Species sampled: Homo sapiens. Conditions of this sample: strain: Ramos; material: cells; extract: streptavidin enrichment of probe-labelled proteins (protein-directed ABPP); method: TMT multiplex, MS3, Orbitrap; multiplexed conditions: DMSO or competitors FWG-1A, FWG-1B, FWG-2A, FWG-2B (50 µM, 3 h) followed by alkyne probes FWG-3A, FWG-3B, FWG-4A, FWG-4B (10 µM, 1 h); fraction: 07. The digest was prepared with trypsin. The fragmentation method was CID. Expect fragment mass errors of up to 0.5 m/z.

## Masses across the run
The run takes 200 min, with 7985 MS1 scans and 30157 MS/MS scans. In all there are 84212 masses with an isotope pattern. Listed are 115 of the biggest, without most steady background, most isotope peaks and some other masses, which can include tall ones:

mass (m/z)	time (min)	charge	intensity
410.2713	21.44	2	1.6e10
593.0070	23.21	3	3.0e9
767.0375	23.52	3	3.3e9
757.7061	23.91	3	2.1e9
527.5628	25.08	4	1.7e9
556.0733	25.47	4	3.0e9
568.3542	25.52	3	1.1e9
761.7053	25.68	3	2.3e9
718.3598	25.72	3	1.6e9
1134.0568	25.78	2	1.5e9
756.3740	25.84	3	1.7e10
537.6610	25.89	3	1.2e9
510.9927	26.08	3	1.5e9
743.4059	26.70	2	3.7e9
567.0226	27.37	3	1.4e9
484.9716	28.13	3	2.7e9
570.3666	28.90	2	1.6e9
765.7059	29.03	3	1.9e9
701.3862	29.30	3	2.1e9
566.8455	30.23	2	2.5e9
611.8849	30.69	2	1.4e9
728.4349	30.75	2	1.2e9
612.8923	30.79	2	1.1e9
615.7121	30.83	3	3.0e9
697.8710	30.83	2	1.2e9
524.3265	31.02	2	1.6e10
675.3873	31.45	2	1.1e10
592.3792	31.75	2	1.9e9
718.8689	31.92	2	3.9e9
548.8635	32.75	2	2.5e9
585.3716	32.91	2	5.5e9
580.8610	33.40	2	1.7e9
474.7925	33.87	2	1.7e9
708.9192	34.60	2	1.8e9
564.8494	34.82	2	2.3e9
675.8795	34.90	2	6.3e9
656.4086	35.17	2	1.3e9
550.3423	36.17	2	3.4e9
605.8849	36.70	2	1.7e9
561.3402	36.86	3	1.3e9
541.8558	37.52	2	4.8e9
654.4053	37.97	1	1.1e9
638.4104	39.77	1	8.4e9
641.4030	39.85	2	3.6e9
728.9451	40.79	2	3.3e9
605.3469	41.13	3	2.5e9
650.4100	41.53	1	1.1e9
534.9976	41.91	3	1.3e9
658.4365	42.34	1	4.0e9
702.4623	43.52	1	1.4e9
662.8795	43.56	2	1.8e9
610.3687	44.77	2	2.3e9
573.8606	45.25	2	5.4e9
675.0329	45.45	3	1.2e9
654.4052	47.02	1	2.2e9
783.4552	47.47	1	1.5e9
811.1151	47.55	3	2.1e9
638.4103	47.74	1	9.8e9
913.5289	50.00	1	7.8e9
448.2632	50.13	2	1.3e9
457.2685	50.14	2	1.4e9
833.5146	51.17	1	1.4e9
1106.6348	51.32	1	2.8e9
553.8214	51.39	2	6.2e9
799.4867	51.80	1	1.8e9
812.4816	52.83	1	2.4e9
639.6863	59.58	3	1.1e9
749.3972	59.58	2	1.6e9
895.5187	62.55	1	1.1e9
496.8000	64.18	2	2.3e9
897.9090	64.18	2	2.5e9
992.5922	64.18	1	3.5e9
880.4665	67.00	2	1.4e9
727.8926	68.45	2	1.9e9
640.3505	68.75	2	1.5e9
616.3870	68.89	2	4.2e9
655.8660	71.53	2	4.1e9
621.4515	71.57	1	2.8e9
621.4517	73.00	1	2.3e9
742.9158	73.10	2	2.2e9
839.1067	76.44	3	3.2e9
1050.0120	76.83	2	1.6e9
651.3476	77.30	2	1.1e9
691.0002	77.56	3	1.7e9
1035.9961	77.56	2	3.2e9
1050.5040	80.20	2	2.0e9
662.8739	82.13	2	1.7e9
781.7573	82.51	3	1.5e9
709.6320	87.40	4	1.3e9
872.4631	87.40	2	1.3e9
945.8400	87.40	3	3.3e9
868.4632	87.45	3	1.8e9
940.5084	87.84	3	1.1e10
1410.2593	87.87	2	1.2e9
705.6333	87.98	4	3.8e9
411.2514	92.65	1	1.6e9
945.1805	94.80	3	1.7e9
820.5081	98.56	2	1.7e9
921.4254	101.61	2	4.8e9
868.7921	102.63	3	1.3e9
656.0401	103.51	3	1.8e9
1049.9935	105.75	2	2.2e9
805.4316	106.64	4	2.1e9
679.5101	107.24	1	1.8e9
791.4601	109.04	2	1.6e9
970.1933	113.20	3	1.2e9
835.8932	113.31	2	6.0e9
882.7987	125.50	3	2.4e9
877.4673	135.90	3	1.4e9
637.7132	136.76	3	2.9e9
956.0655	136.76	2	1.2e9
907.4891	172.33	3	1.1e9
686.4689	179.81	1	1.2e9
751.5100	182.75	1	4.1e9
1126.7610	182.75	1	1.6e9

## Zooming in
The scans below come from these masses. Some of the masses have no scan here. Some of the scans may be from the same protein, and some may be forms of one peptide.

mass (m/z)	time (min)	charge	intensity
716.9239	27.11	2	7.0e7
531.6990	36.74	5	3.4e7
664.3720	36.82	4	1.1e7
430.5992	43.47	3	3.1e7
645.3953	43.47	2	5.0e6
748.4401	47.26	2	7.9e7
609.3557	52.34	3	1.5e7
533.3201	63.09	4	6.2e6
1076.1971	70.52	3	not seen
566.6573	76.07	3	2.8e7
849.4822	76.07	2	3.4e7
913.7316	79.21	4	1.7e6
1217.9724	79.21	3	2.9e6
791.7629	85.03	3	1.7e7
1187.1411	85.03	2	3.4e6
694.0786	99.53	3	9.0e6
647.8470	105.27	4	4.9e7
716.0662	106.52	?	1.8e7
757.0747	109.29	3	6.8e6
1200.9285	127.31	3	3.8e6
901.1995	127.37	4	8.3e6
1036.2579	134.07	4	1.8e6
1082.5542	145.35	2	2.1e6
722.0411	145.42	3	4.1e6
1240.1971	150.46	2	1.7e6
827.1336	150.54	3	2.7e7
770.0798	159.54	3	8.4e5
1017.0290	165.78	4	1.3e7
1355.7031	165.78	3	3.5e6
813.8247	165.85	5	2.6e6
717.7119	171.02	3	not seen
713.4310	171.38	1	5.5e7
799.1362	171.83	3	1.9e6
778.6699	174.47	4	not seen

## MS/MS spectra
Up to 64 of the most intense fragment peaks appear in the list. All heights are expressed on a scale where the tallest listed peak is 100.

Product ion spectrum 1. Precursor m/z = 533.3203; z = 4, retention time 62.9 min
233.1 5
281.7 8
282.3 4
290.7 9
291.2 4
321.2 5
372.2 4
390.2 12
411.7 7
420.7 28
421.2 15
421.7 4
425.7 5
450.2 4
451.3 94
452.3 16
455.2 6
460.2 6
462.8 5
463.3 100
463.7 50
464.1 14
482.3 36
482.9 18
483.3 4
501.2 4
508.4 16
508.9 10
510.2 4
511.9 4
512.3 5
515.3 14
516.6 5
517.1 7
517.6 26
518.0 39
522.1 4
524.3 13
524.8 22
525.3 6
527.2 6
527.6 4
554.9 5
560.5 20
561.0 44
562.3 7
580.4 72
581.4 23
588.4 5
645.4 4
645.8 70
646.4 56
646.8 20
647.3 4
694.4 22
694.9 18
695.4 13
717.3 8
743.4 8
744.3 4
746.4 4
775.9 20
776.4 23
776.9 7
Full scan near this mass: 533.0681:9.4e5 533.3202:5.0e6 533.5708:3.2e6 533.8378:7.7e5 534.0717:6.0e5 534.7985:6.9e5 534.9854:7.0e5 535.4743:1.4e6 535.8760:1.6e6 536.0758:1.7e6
Annotation: 290.7 (y2++); 420.7 (y4++); 451.3 (y1+); 452.3 (y1+ isotope); 482.3 (b3++); 580.4 (y2+); 581.4 (y2+ isotope); 588.4 (b5++); 645.8 (b6++); 694.4 (b7++); 743.4 (y3+); 744.3 (y3+ isotope); 776.4 (b8++)
Best candidate: [+304.2071]-K[+304.2071]LLPDDPYEK[+304.2071] (99%)
From: Glutathione S-transferase omega-1 (GSTO1, P78417)

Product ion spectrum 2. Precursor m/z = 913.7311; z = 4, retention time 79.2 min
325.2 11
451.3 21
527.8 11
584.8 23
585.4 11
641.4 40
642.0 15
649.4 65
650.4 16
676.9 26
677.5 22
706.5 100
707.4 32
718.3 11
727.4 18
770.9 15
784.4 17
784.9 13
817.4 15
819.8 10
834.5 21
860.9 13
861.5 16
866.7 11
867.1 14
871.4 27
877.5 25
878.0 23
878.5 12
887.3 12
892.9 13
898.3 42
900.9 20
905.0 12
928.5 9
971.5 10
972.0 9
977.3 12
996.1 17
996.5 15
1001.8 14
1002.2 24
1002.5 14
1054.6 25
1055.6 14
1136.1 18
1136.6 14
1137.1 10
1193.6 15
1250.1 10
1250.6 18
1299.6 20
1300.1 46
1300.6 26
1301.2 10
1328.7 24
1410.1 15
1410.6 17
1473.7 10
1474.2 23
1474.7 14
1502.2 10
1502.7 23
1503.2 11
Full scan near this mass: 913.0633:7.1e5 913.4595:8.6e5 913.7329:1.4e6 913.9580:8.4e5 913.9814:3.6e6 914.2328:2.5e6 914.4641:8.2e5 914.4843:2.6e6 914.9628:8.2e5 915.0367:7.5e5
Annotation: 325.2 (y3++); 451.3 (y1+); 527.8 (y7++); 584.8 (b8++); 641.4 (b9++); 649.4 (y3+); 650.4 (y3+ isotope); 676.9 (b10++); 706.5 (y4+); 707.4 (y4+ isotope); 727.4 (b11++); 784.4 (b12++); 817.4 (y5-NH3+); 834.5 (y5+); 877.5 (b14++); 928.5 (b15++); 971.5 (b16++); 1054.6 (y7+); 1055.6 (y7+ isotope); 1136.1 (b19++); 1193.6 (b20++); 1250.1 (b21++); 1300.1 (b22++); 1328.7 (b23++); 1473.7 (b25++); 1502.2 (b26++)
Best candidate: [+304.2071]-HGIILNSEIATNGETSDTLNNVGYQGPTK[+304.2071] (99%)
From: Leucine-rich repeat flightless-interacting protein 1 (LRRFIP1, Q32MZ4)

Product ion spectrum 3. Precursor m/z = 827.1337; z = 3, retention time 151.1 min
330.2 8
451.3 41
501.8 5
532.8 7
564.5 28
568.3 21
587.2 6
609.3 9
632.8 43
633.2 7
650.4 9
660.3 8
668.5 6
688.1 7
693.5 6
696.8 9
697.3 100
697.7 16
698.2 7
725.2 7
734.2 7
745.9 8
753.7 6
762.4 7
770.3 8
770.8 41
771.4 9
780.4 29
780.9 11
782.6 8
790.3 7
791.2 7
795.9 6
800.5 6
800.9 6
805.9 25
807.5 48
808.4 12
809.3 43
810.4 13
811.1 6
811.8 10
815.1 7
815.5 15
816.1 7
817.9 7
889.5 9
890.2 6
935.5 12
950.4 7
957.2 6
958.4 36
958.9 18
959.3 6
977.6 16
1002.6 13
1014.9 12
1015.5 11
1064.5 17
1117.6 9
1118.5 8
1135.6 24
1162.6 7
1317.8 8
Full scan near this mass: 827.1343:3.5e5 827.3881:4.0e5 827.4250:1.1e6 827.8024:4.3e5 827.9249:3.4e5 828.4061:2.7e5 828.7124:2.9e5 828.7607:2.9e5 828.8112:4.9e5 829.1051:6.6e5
Annotation: 451.3 (y1+); 564.5 (y2+); 650.4 (b9-H2O++); 693.5 (y3+); 771.4 (b12-H2O++); 780.4 (b12++); 795.9 (y12++); 807.5 (y4+); 808.4 (y4+ isotope); 889.5 (b5+); 958.4 (b15++); 977.6 (y6+); 1002.6 (b6+); 1014.9 (b16++); 1117.6 (b7+); 1118.5 (b7+ isotope); 1162.6 (y8+); 1317.8 (b9+)
Best candidate: [+304.2071]-LQDDILDSLGQGINELK[+304.2071] (99%)
From: DENN domain-containing protein 2D (DENND2D, Q9H6A0)

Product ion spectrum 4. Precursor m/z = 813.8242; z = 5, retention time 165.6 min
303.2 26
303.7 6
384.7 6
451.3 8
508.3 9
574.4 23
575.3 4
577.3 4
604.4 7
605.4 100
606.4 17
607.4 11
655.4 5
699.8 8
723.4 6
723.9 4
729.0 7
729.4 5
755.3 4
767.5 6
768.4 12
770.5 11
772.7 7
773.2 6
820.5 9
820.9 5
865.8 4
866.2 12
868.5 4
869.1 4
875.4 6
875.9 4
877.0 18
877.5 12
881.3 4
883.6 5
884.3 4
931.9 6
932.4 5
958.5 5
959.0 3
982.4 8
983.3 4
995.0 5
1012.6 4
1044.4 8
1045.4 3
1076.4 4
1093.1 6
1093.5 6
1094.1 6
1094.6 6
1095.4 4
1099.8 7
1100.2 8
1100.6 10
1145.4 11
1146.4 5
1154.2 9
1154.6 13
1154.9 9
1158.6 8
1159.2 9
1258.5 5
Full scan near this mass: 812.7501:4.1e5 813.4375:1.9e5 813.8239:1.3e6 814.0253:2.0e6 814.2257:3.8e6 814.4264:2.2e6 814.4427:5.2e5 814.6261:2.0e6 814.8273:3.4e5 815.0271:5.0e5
Annotation: 303.2 (y3++); 384.7 (y4++); 451.3 (y1+); 508.3 (y2+); 574.4 (b3+); 575.3 (b3+ isotope); 605.4 (y3+); 606.4 (y3+ isotope); 768.4 (y4+); 770.5 (b5+); 820.5 (b13++); 875.4 (y12++); 877.0 (b14++); 883.6 (b6+); 1012.6 (b7+); 1158.6 (b19++)
Best candidate: [+304.2071]-GLVPVLENSQGQLIYESAITC[+57.0215]EYLDEAYPGK[+304.2071] (90%)
From: Glutathione S-transferase omega-1 (GSTO1, P78417)

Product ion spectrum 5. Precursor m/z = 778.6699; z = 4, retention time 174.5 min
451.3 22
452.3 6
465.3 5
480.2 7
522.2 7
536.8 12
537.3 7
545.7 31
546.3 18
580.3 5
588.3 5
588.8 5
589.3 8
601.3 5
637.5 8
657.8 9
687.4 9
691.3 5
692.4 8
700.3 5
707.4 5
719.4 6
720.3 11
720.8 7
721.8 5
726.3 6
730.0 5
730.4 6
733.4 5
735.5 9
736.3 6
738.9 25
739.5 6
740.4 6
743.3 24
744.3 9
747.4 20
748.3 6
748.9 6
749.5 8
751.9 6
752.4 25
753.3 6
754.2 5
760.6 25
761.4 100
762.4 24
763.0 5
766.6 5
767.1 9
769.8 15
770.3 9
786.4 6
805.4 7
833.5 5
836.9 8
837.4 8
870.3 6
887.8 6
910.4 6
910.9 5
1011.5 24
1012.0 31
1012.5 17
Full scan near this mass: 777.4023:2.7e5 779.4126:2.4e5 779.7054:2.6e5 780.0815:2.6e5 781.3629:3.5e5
Annotation: 451.3 (y1+); 452.3 (y1+ isotope); 522.2 (y2+); 545.7 (y8++); 589.3 (y9++); 637.5 (y3+); 747.4 (b4+); 748.3 (b4+ isotope); 752.4 (y4+); 753.3 (y4+ isotope); 805.4 (y13++); 836.9 (b13++); 1012.0 (b16++)
Best candidate: [+304.2071]-TDLLIVLSDVEGLFDSPPGSDDAK[+304.2071] (90%)
From: Delta-1-pyrroline-5-carboxylate synthase (ALDH18A1, P54886)

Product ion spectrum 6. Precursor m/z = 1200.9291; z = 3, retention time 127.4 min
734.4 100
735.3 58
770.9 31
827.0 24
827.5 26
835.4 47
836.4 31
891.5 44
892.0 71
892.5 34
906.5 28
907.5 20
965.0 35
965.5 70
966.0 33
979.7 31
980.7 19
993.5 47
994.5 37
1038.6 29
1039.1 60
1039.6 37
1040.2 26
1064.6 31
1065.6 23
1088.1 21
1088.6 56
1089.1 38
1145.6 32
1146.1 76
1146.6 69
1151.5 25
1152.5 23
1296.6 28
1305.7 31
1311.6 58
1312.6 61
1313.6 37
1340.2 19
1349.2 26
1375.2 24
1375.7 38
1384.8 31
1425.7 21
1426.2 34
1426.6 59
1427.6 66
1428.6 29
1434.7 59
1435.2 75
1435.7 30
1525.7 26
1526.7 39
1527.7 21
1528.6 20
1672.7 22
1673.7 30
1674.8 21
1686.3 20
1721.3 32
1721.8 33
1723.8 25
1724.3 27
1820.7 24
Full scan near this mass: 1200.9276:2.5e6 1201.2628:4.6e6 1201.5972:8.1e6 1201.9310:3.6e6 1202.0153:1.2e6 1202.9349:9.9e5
Annotation: 734.4 (y6+); 735.3 (y6+ isotope); 827.0 (b9++); 835.4 (y7+); 836.4 (y7+ isotope); 891.5 (b10++); 906.5 (y8+); 907.5 (y8+ isotope); 965.0 (b11++); 979.7 (b3+); 980.7 (b3+ isotope); 993.5 (y9+); 994.5 (y9+ isotope); 1038.6 (b12++); 1064.6 (y10+); 1065.6 (y10+ isotope); 1088.1 (b13++); 1146.1 (b14++); 1151.5 (y11+); 1152.5 (y11+ isotope); 1311.6 (y12+); 1425.7 (b20-NH3++ or b20-H2O++); 1426.6 (y13+); 1427.6 (y13+ isotope); 1434.7 (b20++); 1525.7 (y14+); 1672.7 (y15+)
Best candidate: [+304.2071]-LEK[+304.2071]PNEGYLEFFVDC[+57.0215]SASATPEFEGR (99%)
From: Exosome complex component RRP42 (EXOSC7, Q15024)

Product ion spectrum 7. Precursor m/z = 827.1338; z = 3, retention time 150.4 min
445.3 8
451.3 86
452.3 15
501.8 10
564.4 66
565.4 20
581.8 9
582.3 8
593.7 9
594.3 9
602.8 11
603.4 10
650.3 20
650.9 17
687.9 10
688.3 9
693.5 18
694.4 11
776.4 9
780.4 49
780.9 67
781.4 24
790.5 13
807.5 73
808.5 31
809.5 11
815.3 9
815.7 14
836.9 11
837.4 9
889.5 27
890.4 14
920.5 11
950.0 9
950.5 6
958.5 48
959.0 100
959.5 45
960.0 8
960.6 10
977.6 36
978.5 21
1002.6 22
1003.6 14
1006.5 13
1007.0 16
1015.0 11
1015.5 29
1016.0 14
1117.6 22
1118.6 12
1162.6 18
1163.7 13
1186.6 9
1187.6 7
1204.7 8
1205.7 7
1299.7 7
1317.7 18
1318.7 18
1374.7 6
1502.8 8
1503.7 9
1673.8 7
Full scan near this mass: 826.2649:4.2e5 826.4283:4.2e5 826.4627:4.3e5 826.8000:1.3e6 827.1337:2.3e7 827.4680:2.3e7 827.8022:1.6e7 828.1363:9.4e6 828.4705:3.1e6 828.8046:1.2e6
The same precursor as scan 3. Shared peaks include scan 3's b9+, b12++, y1+, y2+, y3+, y4+, y6+ and y8+.
Annotation: 445.3 (b5++); 451.3 (y1+); 452.3 (y1+ isotope); 564.4 (y2+); 565.4 (y2+ isotope); 581.8 (y8++); 602.8 (b8++); 650.3 (b9-H2O++); 687.9 (b10++); 693.5 (y3+); 694.4 (y3+ isotope); 776.4 (b4+); 780.9 (b12++); 790.5 (y4-NH3+); 807.5 (y4+); 808.5 (y4+ isotope); 836.9 (b13++); 889.5 (b5+); 890.4 (b5+ isotope); 920.5 (y5+); 959.0 (b15++); 977.6 (y6+); 978.5 (y6+ isotope); 1002.6 (b6+); 1003.6 (b6+ isotope); 1015.5 (b16++); 1117.6 (b7+); 1118.6 (b7+ isotope); 1162.6 (y8+); 1163.7 (y8+ isotope); 1186.6 (b8-H2O+); 1187.6 (b8-H2O+ isotope); 1204.7 (b8+); 1205.7 (b8+ isotope); 1299.7 (b9-H2O+); 1317.7 (b9+); 1318.7 (b9+ isotope); 1374.7 (b10+); 1502.8 (b11+); 1503.7 (b11+ isotope)
Best candidate: [+304.2071]-LQDDILDSLGQGINELK[+304.2071] (99%)
From: DENN domain-containing protein 2D (DENND2D, Q9H6A0)

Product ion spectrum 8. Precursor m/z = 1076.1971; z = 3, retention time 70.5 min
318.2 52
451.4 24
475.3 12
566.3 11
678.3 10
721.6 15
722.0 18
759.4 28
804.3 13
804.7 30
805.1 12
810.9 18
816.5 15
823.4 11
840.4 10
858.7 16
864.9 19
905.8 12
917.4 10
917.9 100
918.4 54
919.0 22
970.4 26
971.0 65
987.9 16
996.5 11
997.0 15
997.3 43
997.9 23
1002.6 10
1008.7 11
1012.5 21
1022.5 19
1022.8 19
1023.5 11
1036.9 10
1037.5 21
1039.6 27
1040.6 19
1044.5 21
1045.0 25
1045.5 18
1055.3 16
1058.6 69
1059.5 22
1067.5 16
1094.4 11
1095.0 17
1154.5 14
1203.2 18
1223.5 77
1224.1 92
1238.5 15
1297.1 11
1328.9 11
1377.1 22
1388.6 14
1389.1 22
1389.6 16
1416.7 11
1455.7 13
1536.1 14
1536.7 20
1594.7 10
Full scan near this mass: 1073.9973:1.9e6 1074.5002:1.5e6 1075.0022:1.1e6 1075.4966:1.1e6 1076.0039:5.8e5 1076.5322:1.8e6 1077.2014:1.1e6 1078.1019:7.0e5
Annotation: 451.4 (y1+); 475.3 (b2+); 566.3 (y2+); 759.4 (b18+++); 823.4 (y5+); 840.4 (b13++); 918.4 (y22+++); 987.9 (b15++); 996.5 (b7+); 1022.5 (y7-NH3+); 1037.5 (b16++); 1039.6 (y7+); 1040.6 (y7+ isotope); 1095.0 (b17++); 1154.5 (y8+); 1238.5 (b20++); 1389.1 (b23++); 1416.7 (y10+)
Best candidate: [+304.2071]-GIPVMGHSEGIC[+57.0215]HMYVDSEASVDK[+304.2071] (90%)
From: Delta-1-pyrroline-5-carboxylate synthase (ALDH18A1, P54886)

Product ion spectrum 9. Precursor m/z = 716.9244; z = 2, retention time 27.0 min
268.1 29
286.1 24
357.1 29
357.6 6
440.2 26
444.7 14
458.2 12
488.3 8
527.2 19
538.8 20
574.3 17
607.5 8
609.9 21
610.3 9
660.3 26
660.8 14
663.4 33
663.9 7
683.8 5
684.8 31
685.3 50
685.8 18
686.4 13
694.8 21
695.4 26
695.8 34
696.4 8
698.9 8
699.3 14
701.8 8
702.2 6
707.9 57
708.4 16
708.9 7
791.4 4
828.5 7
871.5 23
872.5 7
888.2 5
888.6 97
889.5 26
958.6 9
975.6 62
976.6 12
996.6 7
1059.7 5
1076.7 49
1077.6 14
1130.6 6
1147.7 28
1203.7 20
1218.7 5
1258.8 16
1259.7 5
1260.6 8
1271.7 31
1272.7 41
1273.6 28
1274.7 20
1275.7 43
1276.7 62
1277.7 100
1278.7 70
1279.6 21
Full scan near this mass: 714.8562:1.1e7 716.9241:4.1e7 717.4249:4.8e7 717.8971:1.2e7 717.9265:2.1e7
Annotation: 268.1 (b3-H2O+); 286.1 (b3+); 357.1 (b4+); 440.2 (b5-H2O+); 444.7 (y5++); 458.2 (b5+); 488.3 (y6++); 527.2 (b6-H2O+); 538.8 (y7++); 574.3 (y8++); 607.5 (y2+); 609.9 (y9++); 660.3 (y10++); 695.4 (b8-H2O+); 707.9 (precursor-H2O++); 791.4 (y4+); 871.5 (y5-NH3+); 872.5 (y5-NH3+ isotope); 888.6 (y5+); 889.5 (y5+ isotope); 958.6 (y6-NH3+); 975.6 (y6+); 976.6 (y6+ isotope); 1059.7 (y7-NH3+); 1076.7 (y7+); 1077.6 (y7+ isotope); 1130.6 (y8-NH3+); 1147.7 (y8+); 1218.7 (y9+); 1258.8 (b10+); 1259.7 (b10+ isotope)
Best candidate: [+42.0106]-ATAATSPALK[+304.2071]R (99%)
From: Conserved oligomeric Golgi complex subunit 1 (COG1, Q8WTW3)

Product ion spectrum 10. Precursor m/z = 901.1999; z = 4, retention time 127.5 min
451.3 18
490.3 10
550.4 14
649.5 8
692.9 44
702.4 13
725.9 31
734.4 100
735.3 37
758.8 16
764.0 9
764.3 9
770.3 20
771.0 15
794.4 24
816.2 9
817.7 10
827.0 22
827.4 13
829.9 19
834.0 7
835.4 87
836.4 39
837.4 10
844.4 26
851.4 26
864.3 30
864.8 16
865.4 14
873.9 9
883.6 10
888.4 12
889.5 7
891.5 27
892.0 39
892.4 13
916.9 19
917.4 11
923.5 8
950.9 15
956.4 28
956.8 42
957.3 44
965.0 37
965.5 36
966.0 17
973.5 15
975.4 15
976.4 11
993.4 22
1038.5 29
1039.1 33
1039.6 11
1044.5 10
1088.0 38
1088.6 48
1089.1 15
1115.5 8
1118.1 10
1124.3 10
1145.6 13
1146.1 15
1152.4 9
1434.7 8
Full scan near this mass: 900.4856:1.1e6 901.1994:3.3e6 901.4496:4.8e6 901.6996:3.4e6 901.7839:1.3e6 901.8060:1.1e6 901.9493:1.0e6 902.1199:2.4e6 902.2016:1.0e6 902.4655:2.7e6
Annotation: 490.3 (b3++ or y4-H2O+); 734.4 (y6+); 735.3 (y6+ isotope); 827.0 (b9++); 835.4 (y7+); 836.4 (y7+ isotope); 888.4 (y8-H2O+); 892.0 (b10++); 965.0 (b11++); 993.4 (y9+); 1039.1 (b12++); 1088.6 (b13++); 1146.1 (b14++); 1434.7 (b20++)
Best candidate: [+304.2071]-LEK[+304.2071]PNEGYLEFFVDC[+57.0215]SASATPEFEGR selected as M+1 (90%)
From: Exosome complex component RRP42 (EXOSC7, Q15024)

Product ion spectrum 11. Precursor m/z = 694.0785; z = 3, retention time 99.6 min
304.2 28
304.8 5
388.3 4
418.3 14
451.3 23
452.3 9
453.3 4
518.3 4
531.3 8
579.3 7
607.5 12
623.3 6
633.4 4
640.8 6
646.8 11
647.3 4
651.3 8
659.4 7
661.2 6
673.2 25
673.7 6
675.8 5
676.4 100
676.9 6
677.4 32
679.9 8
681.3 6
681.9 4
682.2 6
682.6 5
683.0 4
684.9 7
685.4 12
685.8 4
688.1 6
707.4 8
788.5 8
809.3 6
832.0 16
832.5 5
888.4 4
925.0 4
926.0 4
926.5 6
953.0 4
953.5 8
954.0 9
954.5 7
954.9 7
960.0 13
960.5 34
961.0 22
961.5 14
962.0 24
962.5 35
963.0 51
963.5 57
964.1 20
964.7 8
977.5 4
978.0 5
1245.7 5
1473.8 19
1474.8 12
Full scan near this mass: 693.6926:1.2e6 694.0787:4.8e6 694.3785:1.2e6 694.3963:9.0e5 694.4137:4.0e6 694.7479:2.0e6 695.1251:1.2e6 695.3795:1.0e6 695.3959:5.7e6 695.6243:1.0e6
Annotation: 304.2 (y2++); 418.3 (b1+); 531.3 (b2+); 607.5 (y2+); 623.3 (b8++); 646.8 (y8++); 659.4 (b3+); 679.9 (b9++); 788.5 (b4+); 832.0 (y11++); 954.0 (b11++); 1245.7 (b8+); 1473.8 (b10+); 1474.8 (b10+ isotope)
Best candidate: [+304.2071]-ILQETLNELDK[+304.2071]R (90%)
From: Signal transducer and activator of transcription 2 (STAT2, P52630)

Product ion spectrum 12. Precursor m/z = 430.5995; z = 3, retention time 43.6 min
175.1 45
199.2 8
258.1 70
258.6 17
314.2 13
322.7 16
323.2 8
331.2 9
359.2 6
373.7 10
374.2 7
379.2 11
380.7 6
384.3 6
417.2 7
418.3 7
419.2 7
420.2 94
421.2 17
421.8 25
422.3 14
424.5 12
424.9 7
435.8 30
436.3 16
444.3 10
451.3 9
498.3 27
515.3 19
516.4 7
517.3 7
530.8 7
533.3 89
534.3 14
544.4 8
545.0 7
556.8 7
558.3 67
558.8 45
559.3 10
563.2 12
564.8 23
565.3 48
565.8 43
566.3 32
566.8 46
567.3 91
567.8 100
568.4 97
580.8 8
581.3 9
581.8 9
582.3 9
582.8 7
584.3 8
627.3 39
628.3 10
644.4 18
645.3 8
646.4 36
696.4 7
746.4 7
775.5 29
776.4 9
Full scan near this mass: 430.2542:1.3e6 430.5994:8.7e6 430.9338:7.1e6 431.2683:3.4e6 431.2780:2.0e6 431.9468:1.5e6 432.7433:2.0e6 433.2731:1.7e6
Annotation: 175.1 (y1+); 258.1 (y4++); 322.7 (y5++); 331.2 (y2+); 379.2 (y6++ or b4-H2O++); 420.2 (b1+); 421.2 (b1+ isotope); 424.5 (precursor-H2O+++); 435.8 (y7++); 444.3 (y3+); 498.3 (y4-NH3+); 515.3 (y4+ or b2-H2O+); 533.3 (b2+); 534.3 (b2+ isotope); 558.3 (b7++); 644.4 (y5+); 645.3 (y5+ isotope); 646.4 (b3+); 775.5 (b4+); 776.4 (b4+ isotope)
Best candidate: [+304.2071]-DLIEAIRR (99%)
From: Migration and invasion enhancer 1 (MIEN1, Q9BRT3)

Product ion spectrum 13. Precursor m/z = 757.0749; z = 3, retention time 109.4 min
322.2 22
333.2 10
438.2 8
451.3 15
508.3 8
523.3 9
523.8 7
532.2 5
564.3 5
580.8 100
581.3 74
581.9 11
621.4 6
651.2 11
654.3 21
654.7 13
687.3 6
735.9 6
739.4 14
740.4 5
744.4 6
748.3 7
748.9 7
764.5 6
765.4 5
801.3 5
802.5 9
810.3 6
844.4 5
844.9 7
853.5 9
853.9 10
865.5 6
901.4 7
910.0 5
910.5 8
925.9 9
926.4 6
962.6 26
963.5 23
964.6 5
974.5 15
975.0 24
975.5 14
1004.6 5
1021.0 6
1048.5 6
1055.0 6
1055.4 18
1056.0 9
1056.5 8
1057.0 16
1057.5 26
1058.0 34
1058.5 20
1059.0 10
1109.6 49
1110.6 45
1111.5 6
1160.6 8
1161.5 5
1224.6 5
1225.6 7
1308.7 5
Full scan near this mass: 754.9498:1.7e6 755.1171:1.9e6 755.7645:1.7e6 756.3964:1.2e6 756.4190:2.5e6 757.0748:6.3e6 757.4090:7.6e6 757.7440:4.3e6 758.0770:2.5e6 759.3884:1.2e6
Annotation: 322.2 (y2+); 451.3 (y3+); 523.3 (b6++); 564.3 (y4+); 580.8 (b7++); 651.2 (y5+); 654.3 (b8++); 687.3 (b3-NH3+); 744.4 (b10-H2O++); 764.5 (y6+); 853.9 (b12++); 865.5 (y7+); 910.5 (b13++); 925.9 (y15++); 962.6 (y8+); 975.0 (b14++); 1109.6 (y9+); 1160.6 (b7+); 1161.5 (b7+ isotope); 1224.6 (y10+)
Best candidate: [+304.2071]-DRQVLEDFPTISLEFR (99%)
From: Squalene synthase (FDFT1, P37268)

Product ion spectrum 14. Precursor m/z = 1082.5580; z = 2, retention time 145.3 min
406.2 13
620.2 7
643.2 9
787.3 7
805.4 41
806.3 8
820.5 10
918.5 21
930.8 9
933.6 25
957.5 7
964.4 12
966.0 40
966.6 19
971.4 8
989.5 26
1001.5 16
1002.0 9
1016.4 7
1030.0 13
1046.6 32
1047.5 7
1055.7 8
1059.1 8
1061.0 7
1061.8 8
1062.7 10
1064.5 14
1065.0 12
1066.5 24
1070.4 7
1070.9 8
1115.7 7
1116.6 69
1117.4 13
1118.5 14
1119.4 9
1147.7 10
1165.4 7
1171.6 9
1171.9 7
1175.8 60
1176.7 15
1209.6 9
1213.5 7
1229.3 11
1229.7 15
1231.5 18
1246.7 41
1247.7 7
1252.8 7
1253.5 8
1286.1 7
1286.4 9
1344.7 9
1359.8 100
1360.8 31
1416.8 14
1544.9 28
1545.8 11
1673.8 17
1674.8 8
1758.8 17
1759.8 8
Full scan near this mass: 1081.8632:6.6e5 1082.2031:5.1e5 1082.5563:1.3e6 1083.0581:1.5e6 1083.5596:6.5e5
Annotation: 406.2 (b1+); 620.2 (y6+); 787.3 (y8-H2O+); 805.4 (y8+); 806.3 (y8+ isotope); 820.5 (b5+); 918.5 (y9+); 933.6 (b6+); 971.4 (y10-H2O+); 989.5 (y10+); 1046.6 (b7+); 1047.5 (b7+ isotope); 1118.5 (y11+); 1119.4 (y11+ isotope); 1147.7 (a8+); 1175.8 (b8+); 1176.7 (b8+ isotope); 1213.5 (y12-H2O+); 1231.5 (y12+); 1246.7 (b9+); 1247.7 (b9+ isotope); 1344.7 (y13+); 1359.8 (b10+); 1360.8 (b10+ isotope); 1416.8 (b11+); 1544.9 (b12+); 1545.8 (b12+ isotope); 1673.8 (b13+); 1674.8 (b13+ isotope); 1758.8 (y17+); 1759.8 (y17+ isotope)
Best candidate: [+304.2071]-TPM[+15.9949]GLLLEALGQEQEAGS (99%)
From: PRA1 family protein 2 (PRAF2, O60831)

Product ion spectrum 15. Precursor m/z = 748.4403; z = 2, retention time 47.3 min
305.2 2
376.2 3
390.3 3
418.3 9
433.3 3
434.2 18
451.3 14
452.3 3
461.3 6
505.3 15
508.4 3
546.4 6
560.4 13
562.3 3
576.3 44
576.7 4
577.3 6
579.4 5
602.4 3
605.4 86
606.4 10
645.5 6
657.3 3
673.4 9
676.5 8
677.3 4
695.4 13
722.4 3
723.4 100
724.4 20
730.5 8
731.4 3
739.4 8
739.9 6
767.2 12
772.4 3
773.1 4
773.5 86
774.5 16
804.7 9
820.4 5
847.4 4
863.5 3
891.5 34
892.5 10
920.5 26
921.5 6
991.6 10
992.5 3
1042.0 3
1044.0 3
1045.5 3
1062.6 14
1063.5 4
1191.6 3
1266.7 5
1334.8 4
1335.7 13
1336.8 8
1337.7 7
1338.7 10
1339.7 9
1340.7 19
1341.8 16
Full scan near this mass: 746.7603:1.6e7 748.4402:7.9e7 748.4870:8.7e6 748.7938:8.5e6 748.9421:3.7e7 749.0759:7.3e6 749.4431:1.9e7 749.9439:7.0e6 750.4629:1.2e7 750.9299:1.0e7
Annotation: 433.3 (y1-H2O+); 434.2 (b1+); 451.3 (y1+); 452.3 (y1+ isotope); 505.3 (b2+); 508.4 (y2+); 576.3 (b3+); 605.4 (y3+); 606.4 (y3+ isotope); 676.5 (y4+); 677.3 (y4+ isotope); 695.4 (a4+); 723.4 (b4+); 724.4 (b4+ isotope); 739.4 (precursor-H2O++); 773.5 (y5+); 774.5 (y5+ isotope); 820.4 (b5+); 863.5 (a6+); 891.5 (b6+); 892.5 (b6+ isotope); 920.5 (y6+); 921.5 (y6+ isotope); 991.6 (y7+); 992.5 (y7+ isotope); 1045.5 (b8+); 1062.6 (y8+); 1063.5 (y8+ isotope)
Best candidate: [+304.2071]-EAAFPAPGK[+304.2071] (99%)
From: DENN domain-containing protein 2D (DENND2D, Q9H6A0)

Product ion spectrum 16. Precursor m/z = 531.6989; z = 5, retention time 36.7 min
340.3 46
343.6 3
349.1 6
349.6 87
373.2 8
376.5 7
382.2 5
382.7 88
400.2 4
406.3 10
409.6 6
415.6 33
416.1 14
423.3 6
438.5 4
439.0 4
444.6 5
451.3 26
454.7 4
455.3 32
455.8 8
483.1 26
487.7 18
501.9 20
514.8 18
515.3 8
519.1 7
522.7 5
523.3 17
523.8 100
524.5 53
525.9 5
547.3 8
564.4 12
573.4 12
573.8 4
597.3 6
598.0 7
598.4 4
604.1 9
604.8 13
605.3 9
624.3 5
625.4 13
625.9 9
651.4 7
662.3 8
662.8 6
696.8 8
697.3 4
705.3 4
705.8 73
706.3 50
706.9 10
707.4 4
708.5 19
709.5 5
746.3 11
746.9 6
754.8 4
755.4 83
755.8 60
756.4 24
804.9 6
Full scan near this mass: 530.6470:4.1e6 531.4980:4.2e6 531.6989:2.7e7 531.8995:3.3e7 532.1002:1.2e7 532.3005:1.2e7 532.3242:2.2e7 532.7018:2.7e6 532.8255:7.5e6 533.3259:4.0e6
Annotation: 451.3 (y1+); 455.3 (b3++); 523.8 (b4++); 564.4 (y2+); 573.4 (b5++); 604.8 (y8++); 651.4 (y3+); 705.8 (y10++); 708.5 (y4+); 709.5 (y4+ isotope); 755.4 (y11++); 804.9 (y12++)
Best candidate: [+304.2071]-GK[+304.2071]DHVVSDFSEHGSLK[+304.2071] (99%)
From: Delta-1-pyrroline-5-carboxylate synthase (ALDH18A1, P54886)

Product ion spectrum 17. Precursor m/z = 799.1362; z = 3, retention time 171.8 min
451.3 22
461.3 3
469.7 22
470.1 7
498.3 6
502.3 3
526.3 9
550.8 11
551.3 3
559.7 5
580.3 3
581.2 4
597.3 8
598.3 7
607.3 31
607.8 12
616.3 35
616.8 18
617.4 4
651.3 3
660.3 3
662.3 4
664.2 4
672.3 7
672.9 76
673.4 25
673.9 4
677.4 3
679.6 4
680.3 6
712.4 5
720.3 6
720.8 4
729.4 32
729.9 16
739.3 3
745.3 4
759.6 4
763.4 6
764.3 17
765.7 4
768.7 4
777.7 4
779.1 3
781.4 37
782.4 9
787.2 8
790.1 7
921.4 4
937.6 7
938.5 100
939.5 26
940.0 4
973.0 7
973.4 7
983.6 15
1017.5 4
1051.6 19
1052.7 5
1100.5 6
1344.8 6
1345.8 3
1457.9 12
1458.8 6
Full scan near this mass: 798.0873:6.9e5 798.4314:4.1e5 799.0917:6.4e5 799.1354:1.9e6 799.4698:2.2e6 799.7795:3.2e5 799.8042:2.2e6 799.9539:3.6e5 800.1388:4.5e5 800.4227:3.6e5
Annotation: 451.3 (y1+); 469.7 (y5++); 526.3 (y6++); 550.8 (b7-H2O++); 607.3 (b8-H2O++); 616.3 (b8++); 672.9 (b9++); 712.4 (y3+); 729.4 (b10++); 921.4 (y5-NH3+); 938.5 (y5+); 939.5 (y5+ isotope); 973.0 (b14++); 1017.5 (b6+); 1051.6 (y6+); 1052.7 (y6+ isotope); 1344.8 (b9+); 1345.8 (b9+ isotope); 1457.9 (b10+); 1458.8 (b10+ isotope)
Best candidate: [+304.2071]-ILEEIDTLILPENFK[+304.2071] (99%)
From: BAG family molecular chaperone regulator 1 (BAG1, Q99933)

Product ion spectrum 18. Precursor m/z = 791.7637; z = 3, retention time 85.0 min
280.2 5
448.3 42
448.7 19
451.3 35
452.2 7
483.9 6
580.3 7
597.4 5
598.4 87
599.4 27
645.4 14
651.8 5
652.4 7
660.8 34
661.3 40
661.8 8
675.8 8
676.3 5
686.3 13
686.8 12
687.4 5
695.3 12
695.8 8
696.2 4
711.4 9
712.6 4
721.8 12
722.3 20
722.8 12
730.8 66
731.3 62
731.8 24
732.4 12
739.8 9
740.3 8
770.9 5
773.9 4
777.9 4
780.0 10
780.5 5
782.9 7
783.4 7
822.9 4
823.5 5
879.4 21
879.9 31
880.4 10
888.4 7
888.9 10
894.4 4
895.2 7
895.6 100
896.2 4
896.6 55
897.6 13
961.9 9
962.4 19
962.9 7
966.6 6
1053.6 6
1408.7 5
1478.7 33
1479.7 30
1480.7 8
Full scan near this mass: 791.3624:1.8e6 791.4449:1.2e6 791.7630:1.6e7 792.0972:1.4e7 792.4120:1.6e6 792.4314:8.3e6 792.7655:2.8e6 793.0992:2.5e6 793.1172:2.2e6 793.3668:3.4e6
Annotation: 448.3 (y5++); 451.3 (y1+); 452.2 (y1+ isotope); 483.9 (y6++); 580.3 (y2-H2O+); 598.4 (y2+); 599.4 (y2+ isotope); 645.4 (b3+); 651.8 (b9-H2O++); 661.3 (b9++); 695.3 (b10-H2O++); 711.4 (y3+); 712.6 (y3+ isotope); 730.8 (b11-H2O++); 739.8 (b11++); 780.5 (y4-H2O+); 822.9 (b13-H2O++); 879.4 (b14-H2O++); 888.9 (b14++); 895.6 (y5+); 961.9 (b15++ or y15-H2O++); 966.6 (y6+); 1053.6 (y7+); 1478.7 (b11+); 1479.7 (b11+ isotope)
Best candidate: [+304.2071]-QLVSEEDNTSAPSLFK[+304.2071] (99%)
From: Conserved oligomeric Golgi complex subunit 1 (COG1, Q8WTW3)

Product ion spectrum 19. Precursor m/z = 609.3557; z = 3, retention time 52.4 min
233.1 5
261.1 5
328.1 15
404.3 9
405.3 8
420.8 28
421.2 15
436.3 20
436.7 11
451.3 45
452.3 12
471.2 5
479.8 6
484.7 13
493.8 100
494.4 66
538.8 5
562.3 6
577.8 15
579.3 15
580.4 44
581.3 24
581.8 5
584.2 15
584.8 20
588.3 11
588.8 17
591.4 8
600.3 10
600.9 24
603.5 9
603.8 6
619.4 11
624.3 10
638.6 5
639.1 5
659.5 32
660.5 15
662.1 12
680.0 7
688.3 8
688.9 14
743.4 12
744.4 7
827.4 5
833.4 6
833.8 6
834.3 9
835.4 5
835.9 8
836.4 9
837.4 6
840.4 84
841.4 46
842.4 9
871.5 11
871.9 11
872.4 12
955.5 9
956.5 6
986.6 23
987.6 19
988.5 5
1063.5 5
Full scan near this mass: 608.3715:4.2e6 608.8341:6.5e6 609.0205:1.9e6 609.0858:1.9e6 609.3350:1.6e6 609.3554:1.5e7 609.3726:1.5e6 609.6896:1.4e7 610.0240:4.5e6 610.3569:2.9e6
Relative to scan 1, the neutral mass is about 304.21 Da lighter. The peaks in common include that scan's y1+, y2+, y3+ and y4++. Moved by the same mass, divided by the ion's charge: scan 1's b5++ to 436.3, b6++ to 493.8.
Annotation: 420.8 (y4++); 436.3 (b5++); 451.3 (y1+); 452.3 (y1+ isotope); 493.8 (b6++); 562.3 (y2-H2O+); 580.4 (y2+); 584.2 (y7++); 603.5 (precursor-H2O+++); 659.5 (b3+); 660.5 (b3+ isotope); 688.3 (b9++ or y9-H2O++); 743.4 (y3+); 744.4 (y3+ isotope); 840.4 (y4+); 841.4 (y4+ isotope); 871.5 (b5+); 955.5 (y5+); 956.5 (y5+ isotope); 986.6 (b6+); 987.6 (b6+ isotope)
Best candidate: [+304.2071]-KLLPDDPYEK[+304.2071] (55%) or K[+304.2071]LLPDDPYEK[+304.2071] (35%)
The site of the modification is ambiguous.
From: Glutathione S-transferase omega-1 (GSTO1, P78417)

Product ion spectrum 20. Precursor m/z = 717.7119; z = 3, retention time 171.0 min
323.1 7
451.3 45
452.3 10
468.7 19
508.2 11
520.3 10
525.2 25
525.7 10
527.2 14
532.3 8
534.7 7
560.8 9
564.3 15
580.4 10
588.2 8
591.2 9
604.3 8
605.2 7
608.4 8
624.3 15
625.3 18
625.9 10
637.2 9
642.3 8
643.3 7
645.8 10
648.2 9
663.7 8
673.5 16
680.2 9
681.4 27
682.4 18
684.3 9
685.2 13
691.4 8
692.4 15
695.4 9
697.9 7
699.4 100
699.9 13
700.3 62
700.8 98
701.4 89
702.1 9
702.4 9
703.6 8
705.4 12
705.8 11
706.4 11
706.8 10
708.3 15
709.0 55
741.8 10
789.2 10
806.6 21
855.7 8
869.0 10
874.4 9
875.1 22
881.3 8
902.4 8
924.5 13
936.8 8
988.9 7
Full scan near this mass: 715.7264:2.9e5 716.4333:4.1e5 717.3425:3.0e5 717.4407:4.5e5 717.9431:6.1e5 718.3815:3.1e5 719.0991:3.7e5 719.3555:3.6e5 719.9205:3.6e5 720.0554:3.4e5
Annotation: 532.3 (y4+); 560.8 (b7++); 608.4 (y10++); 625.3 (b8++); 642.3 (y5-H2O+); 695.4 (b3+); 789.2 (y6+); 875.1 (b12++); 902.4 (y7+); 924.5 (b13++); 988.9 (b14++)
Best candidate: [+304.2071]-DFQQLLAELEQEVER (90%)
From: 2-oxoglutarate and iron-dependent oxygenase domain-containing protein 2 (OGFOD2, Q6N063)

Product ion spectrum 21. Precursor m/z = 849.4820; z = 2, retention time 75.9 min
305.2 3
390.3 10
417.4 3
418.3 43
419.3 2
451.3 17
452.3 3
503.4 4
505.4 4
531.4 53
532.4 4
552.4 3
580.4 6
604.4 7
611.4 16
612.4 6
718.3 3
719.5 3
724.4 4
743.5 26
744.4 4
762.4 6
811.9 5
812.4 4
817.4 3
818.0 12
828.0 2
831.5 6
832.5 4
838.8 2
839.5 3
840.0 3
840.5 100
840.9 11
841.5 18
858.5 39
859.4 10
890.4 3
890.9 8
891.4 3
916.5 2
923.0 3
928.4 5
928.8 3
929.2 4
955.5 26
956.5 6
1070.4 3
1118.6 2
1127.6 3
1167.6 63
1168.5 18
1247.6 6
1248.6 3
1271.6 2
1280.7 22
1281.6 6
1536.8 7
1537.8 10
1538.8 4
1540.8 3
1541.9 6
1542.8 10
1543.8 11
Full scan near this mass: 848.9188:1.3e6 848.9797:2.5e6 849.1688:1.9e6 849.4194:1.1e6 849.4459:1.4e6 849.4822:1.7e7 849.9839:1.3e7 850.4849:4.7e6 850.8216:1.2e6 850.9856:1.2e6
Annotation: 390.3 (a1+); 418.3 (b1+); 419.3 (b1+ isotope); 451.3 (y1+); 452.3 (y1+ isotope); 503.4 (a2+); 531.4 (b2+); 532.4 (b2+ isotope); 580.4 (y2+); 611.4 (b3-NH3+); 612.4 (b3-NH3+ isotope); 743.5 (b4+ or y3+); 858.5 (b5+); 859.4 (b5+ isotope); 955.5 (y5+ or b6+); 1118.6 (b7+); 1167.6 (y7+); 1168.5 (y7+ isotope); 1247.6 (b8+); 1248.6 (b8+ isotope); 1280.7 (y8+); 1281.6 (y8+ isotope)
Best candidate: [+304.2071]-LLPDDPYEK[+304.2071] (99%)
From: Glutathione S-transferase omega-1 (GSTO1, P78417)

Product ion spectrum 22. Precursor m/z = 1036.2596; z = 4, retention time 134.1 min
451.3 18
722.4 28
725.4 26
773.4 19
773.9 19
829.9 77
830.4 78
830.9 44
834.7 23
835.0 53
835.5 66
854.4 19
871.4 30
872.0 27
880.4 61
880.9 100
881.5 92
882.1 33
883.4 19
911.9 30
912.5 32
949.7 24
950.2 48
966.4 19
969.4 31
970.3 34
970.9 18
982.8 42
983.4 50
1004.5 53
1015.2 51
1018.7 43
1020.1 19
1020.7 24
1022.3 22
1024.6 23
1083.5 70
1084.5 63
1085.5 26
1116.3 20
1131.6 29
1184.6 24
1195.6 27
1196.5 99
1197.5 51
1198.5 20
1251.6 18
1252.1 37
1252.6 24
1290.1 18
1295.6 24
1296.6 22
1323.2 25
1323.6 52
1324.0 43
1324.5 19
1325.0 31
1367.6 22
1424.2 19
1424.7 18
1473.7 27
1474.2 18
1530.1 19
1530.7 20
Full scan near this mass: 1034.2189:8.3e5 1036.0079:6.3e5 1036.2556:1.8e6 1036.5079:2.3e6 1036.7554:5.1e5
Annotation: 725.4 (y5+); 773.9 (b10++); 830.4 (b11++); 854.4 (y6+); 880.9 (b12++); 969.4 (y7+); 1004.5 (b6+); 1083.5 (y8+); 1131.6 (b16++); 1195.6 (b17++); 1196.5 (y9+); 1197.5 (y9+ isotope); 1252.1 (b18++); 1295.6 (y10+); 1296.6 (y10+ isotope); 1323.2 (b19-H2O++); 1367.6 (b20++); 1424.2 (b21++); 1473.7 (b22++); 1530.7 (b23++)
Best candidate: [+304.2071]-LAQ[+0.9840]EPC[+57.0215]YHEIITPEQFQLC[+57.0215]ALVINDEC[+57.0215]YQVR (40%) or [+304.2071]-LAQEPC[+57.0215]YHEIITPEQFQLC[+57.0215]ALVINDEC[+57.0215]YQVR selected as M+1 (25%) or [+304.2071]-LAQEPC[+57.0215]YHEIITPEQ[+0.9840]FQLC[+57.0215]ALVINDEC[+57.0215]YQVR (10%) or [+304.2071]-LAQEPC[+57.0215]YHEIITPEQFQ[+0.9840]LC[+57.0215]ALVINDEC[+57.0215]YQVR (10%)
Either deamidation, or the instrument picked a heavier isotope.
From: Sister chromatid cohesion protein PDS5 homolog A (PDS5A, Q29RF7)

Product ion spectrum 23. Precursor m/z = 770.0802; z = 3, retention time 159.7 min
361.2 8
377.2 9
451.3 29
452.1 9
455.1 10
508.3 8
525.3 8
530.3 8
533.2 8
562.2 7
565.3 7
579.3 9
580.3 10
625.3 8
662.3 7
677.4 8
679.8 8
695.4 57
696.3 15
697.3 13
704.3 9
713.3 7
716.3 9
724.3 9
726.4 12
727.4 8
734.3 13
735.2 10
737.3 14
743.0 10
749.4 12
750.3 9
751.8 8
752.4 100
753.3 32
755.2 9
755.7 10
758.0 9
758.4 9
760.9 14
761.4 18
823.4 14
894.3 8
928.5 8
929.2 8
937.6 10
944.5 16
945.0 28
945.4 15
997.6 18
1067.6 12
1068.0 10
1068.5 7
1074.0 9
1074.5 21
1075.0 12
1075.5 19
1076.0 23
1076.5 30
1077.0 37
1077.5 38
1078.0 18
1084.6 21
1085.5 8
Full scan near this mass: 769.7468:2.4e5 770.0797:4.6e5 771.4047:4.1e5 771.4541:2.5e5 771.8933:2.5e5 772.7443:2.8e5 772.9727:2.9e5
Annotation: 530.3 (y8++); 625.3 (b8++); 695.4 (b3+); 696.3 (b3+ isotope); 743.0 (y12++); 823.4 (b4+); 928.5 (y7-NH3+); 944.5 (y15++)
Best candidate: [+304.2071]-DFQQLLAELEQEVERR selected as M+1 (65%)
From: 2-oxoglutarate and iron-dependent oxygenase domain-containing protein 2 (OGFOD2, Q6N063), if the peptide is right

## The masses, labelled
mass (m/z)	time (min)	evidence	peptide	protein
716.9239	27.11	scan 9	[+42.0106]-ATAATSPALK[+304.2071]R	COG1
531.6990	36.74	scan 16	[+304.2071]-GK[+304.2071]DHVVSDFSEHGSLK[+304.2071]	ALDH18A1
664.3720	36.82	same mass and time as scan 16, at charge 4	[+304.2071]-GK[+304.2071]DHVVSDFSEHGSLK[+304.2071]	ALDH18A1
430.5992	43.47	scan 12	[+304.2071]-DLIEAIRR	MIEN1
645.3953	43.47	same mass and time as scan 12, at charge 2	[+304.2071]-DLIEAIRR	MIEN1
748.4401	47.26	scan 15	[+304.2071]-EAAFPAPGK[+304.2071]	DENND2D
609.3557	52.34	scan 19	[+304.2071]-KLLPDDPYEK[+304.2071] (site uncertain)	GSTO1
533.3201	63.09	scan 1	[+304.2071]-K[+304.2071]LLPDDPYEK[+304.2071]	GSTO1
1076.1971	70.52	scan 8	[+304.2071]-GIPVMGHSEGIC[+57.0215]HMYVDSEASVDK[+304.2071]	ALDH18A1
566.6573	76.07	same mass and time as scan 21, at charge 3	[+304.2071]-LLPDDPYEK[+304.2071]	GSTO1
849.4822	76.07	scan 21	[+304.2071]-LLPDDPYEK[+304.2071]	GSTO1
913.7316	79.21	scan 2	[+304.2071]-HGIILNSEIATNGETSDTLNNVGYQGPTK[+304.2071]	LRRFIP1
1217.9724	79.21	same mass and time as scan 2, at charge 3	[+304.2071]-HGIILNSEIATNGETSDTLNNVGYQGPTK[+304.2071]	LRRFIP1
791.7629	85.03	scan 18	[+304.2071]-QLVSEEDNTSAPSLFK[+304.2071]	COG1
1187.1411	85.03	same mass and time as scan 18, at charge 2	[+304.2071]-QLVSEEDNTSAPSLFK[+304.2071]	COG1
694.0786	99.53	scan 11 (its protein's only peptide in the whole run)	[+304.2071]-ILQETLNELDK[+304.2071]R	STAT2 (rests on one peptide)
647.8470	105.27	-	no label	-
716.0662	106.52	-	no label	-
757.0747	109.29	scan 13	[+304.2071]-DRQVLEDFPTISLEFR	FDFT1
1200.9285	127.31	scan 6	[+304.2071]-LEK[+304.2071]PNEGYLEFFVDC[+57.0215]SASATPEFEGR	EXOSC7
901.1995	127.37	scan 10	[+304.2071]-LEK[+304.2071]PNEGYLEFFVDC[+57.0215]SASATPEFEGR selected as M+1	EXOSC7
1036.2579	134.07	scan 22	[+304.2071]-LAQ[+0.9840]EPC[+57.0215]YHEIITPEQFQLC[+57.0215]ALVINDEC[+57.0215]YQVR (uncertain)	PDS5A
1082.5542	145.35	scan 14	[+304.2071]-TPM[+15.9949]GLLLEALGQEQEAGS	PRAF2
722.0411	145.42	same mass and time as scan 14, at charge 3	[+304.2071]-TPM[+15.9949]GLLLEALGQEQEAGS	PRAF2
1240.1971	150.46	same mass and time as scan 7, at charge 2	[+304.2071]-LQDDILDSLGQGINELK[+304.2071]	DENND2D
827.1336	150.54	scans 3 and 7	[+304.2071]-LQDDILDSLGQGINELK[+304.2071]	DENND2D
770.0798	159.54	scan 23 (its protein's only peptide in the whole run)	[+304.2071]-DFQQLLAELEQEVERR selected as M+1 (uncertain)	OGFOD2, if the peptide is right (rests on one peptide)
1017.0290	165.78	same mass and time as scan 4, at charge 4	[+304.2071]-GLVPVLENSQGQLIYESAITC[+57.0215]EYLDEAYPGK[+304.2071]	GSTO1
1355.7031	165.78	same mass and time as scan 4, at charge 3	[+304.2071]-GLVPVLENSQGQLIYESAITC[+57.0215]EYLDEAYPGK[+304.2071]	GSTO1
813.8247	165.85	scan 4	[+304.2071]-GLVPVLENSQGQLIYESAITC[+57.0215]EYLDEAYPGK[+304.2071]	GSTO1
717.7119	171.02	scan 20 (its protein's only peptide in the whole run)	[+304.2071]-DFQQLLAELEQEVER	OGFOD2 (rests on one peptide)
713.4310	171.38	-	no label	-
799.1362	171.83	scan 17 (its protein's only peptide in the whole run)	[+304.2071]-ILEEIDTLILPENFK[+304.2071]	BAG1 (rests on one peptide)
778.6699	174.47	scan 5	[+304.2071]-TDLLIVLSDVEGLFDSPPGSDDAK[+304.2071]	ALDH18A1

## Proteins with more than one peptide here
- Scans 1, 4, 19 and 21: 3 peptides of Glutathione S-transferase omega-1 (GSTO1, P78417). These scans cover residues 70-110 of its 241 residues.
- Scans 3, 7 and 15: 2 peptides of DENN domain-containing protein 2D (DENND2D, Q9H6A0). These scans cover residues 193-201 and 350-366 of its 471 residues.
- Scans 5, 8 and 16: 3 peptides of Delta-1-pyrroline-5-carboxylate synthase (ALDH18A1, P54886). These scans cover residues 259-282, 573-596 and 766-781 of its 795 residues.
- Scans 9 and 18: 2 peptides of Conserved oligomeric Golgi complex subunit 1 (COG1, Q8WTW3). These scans cover residues 2-12 and 956-971 of its 980 residues.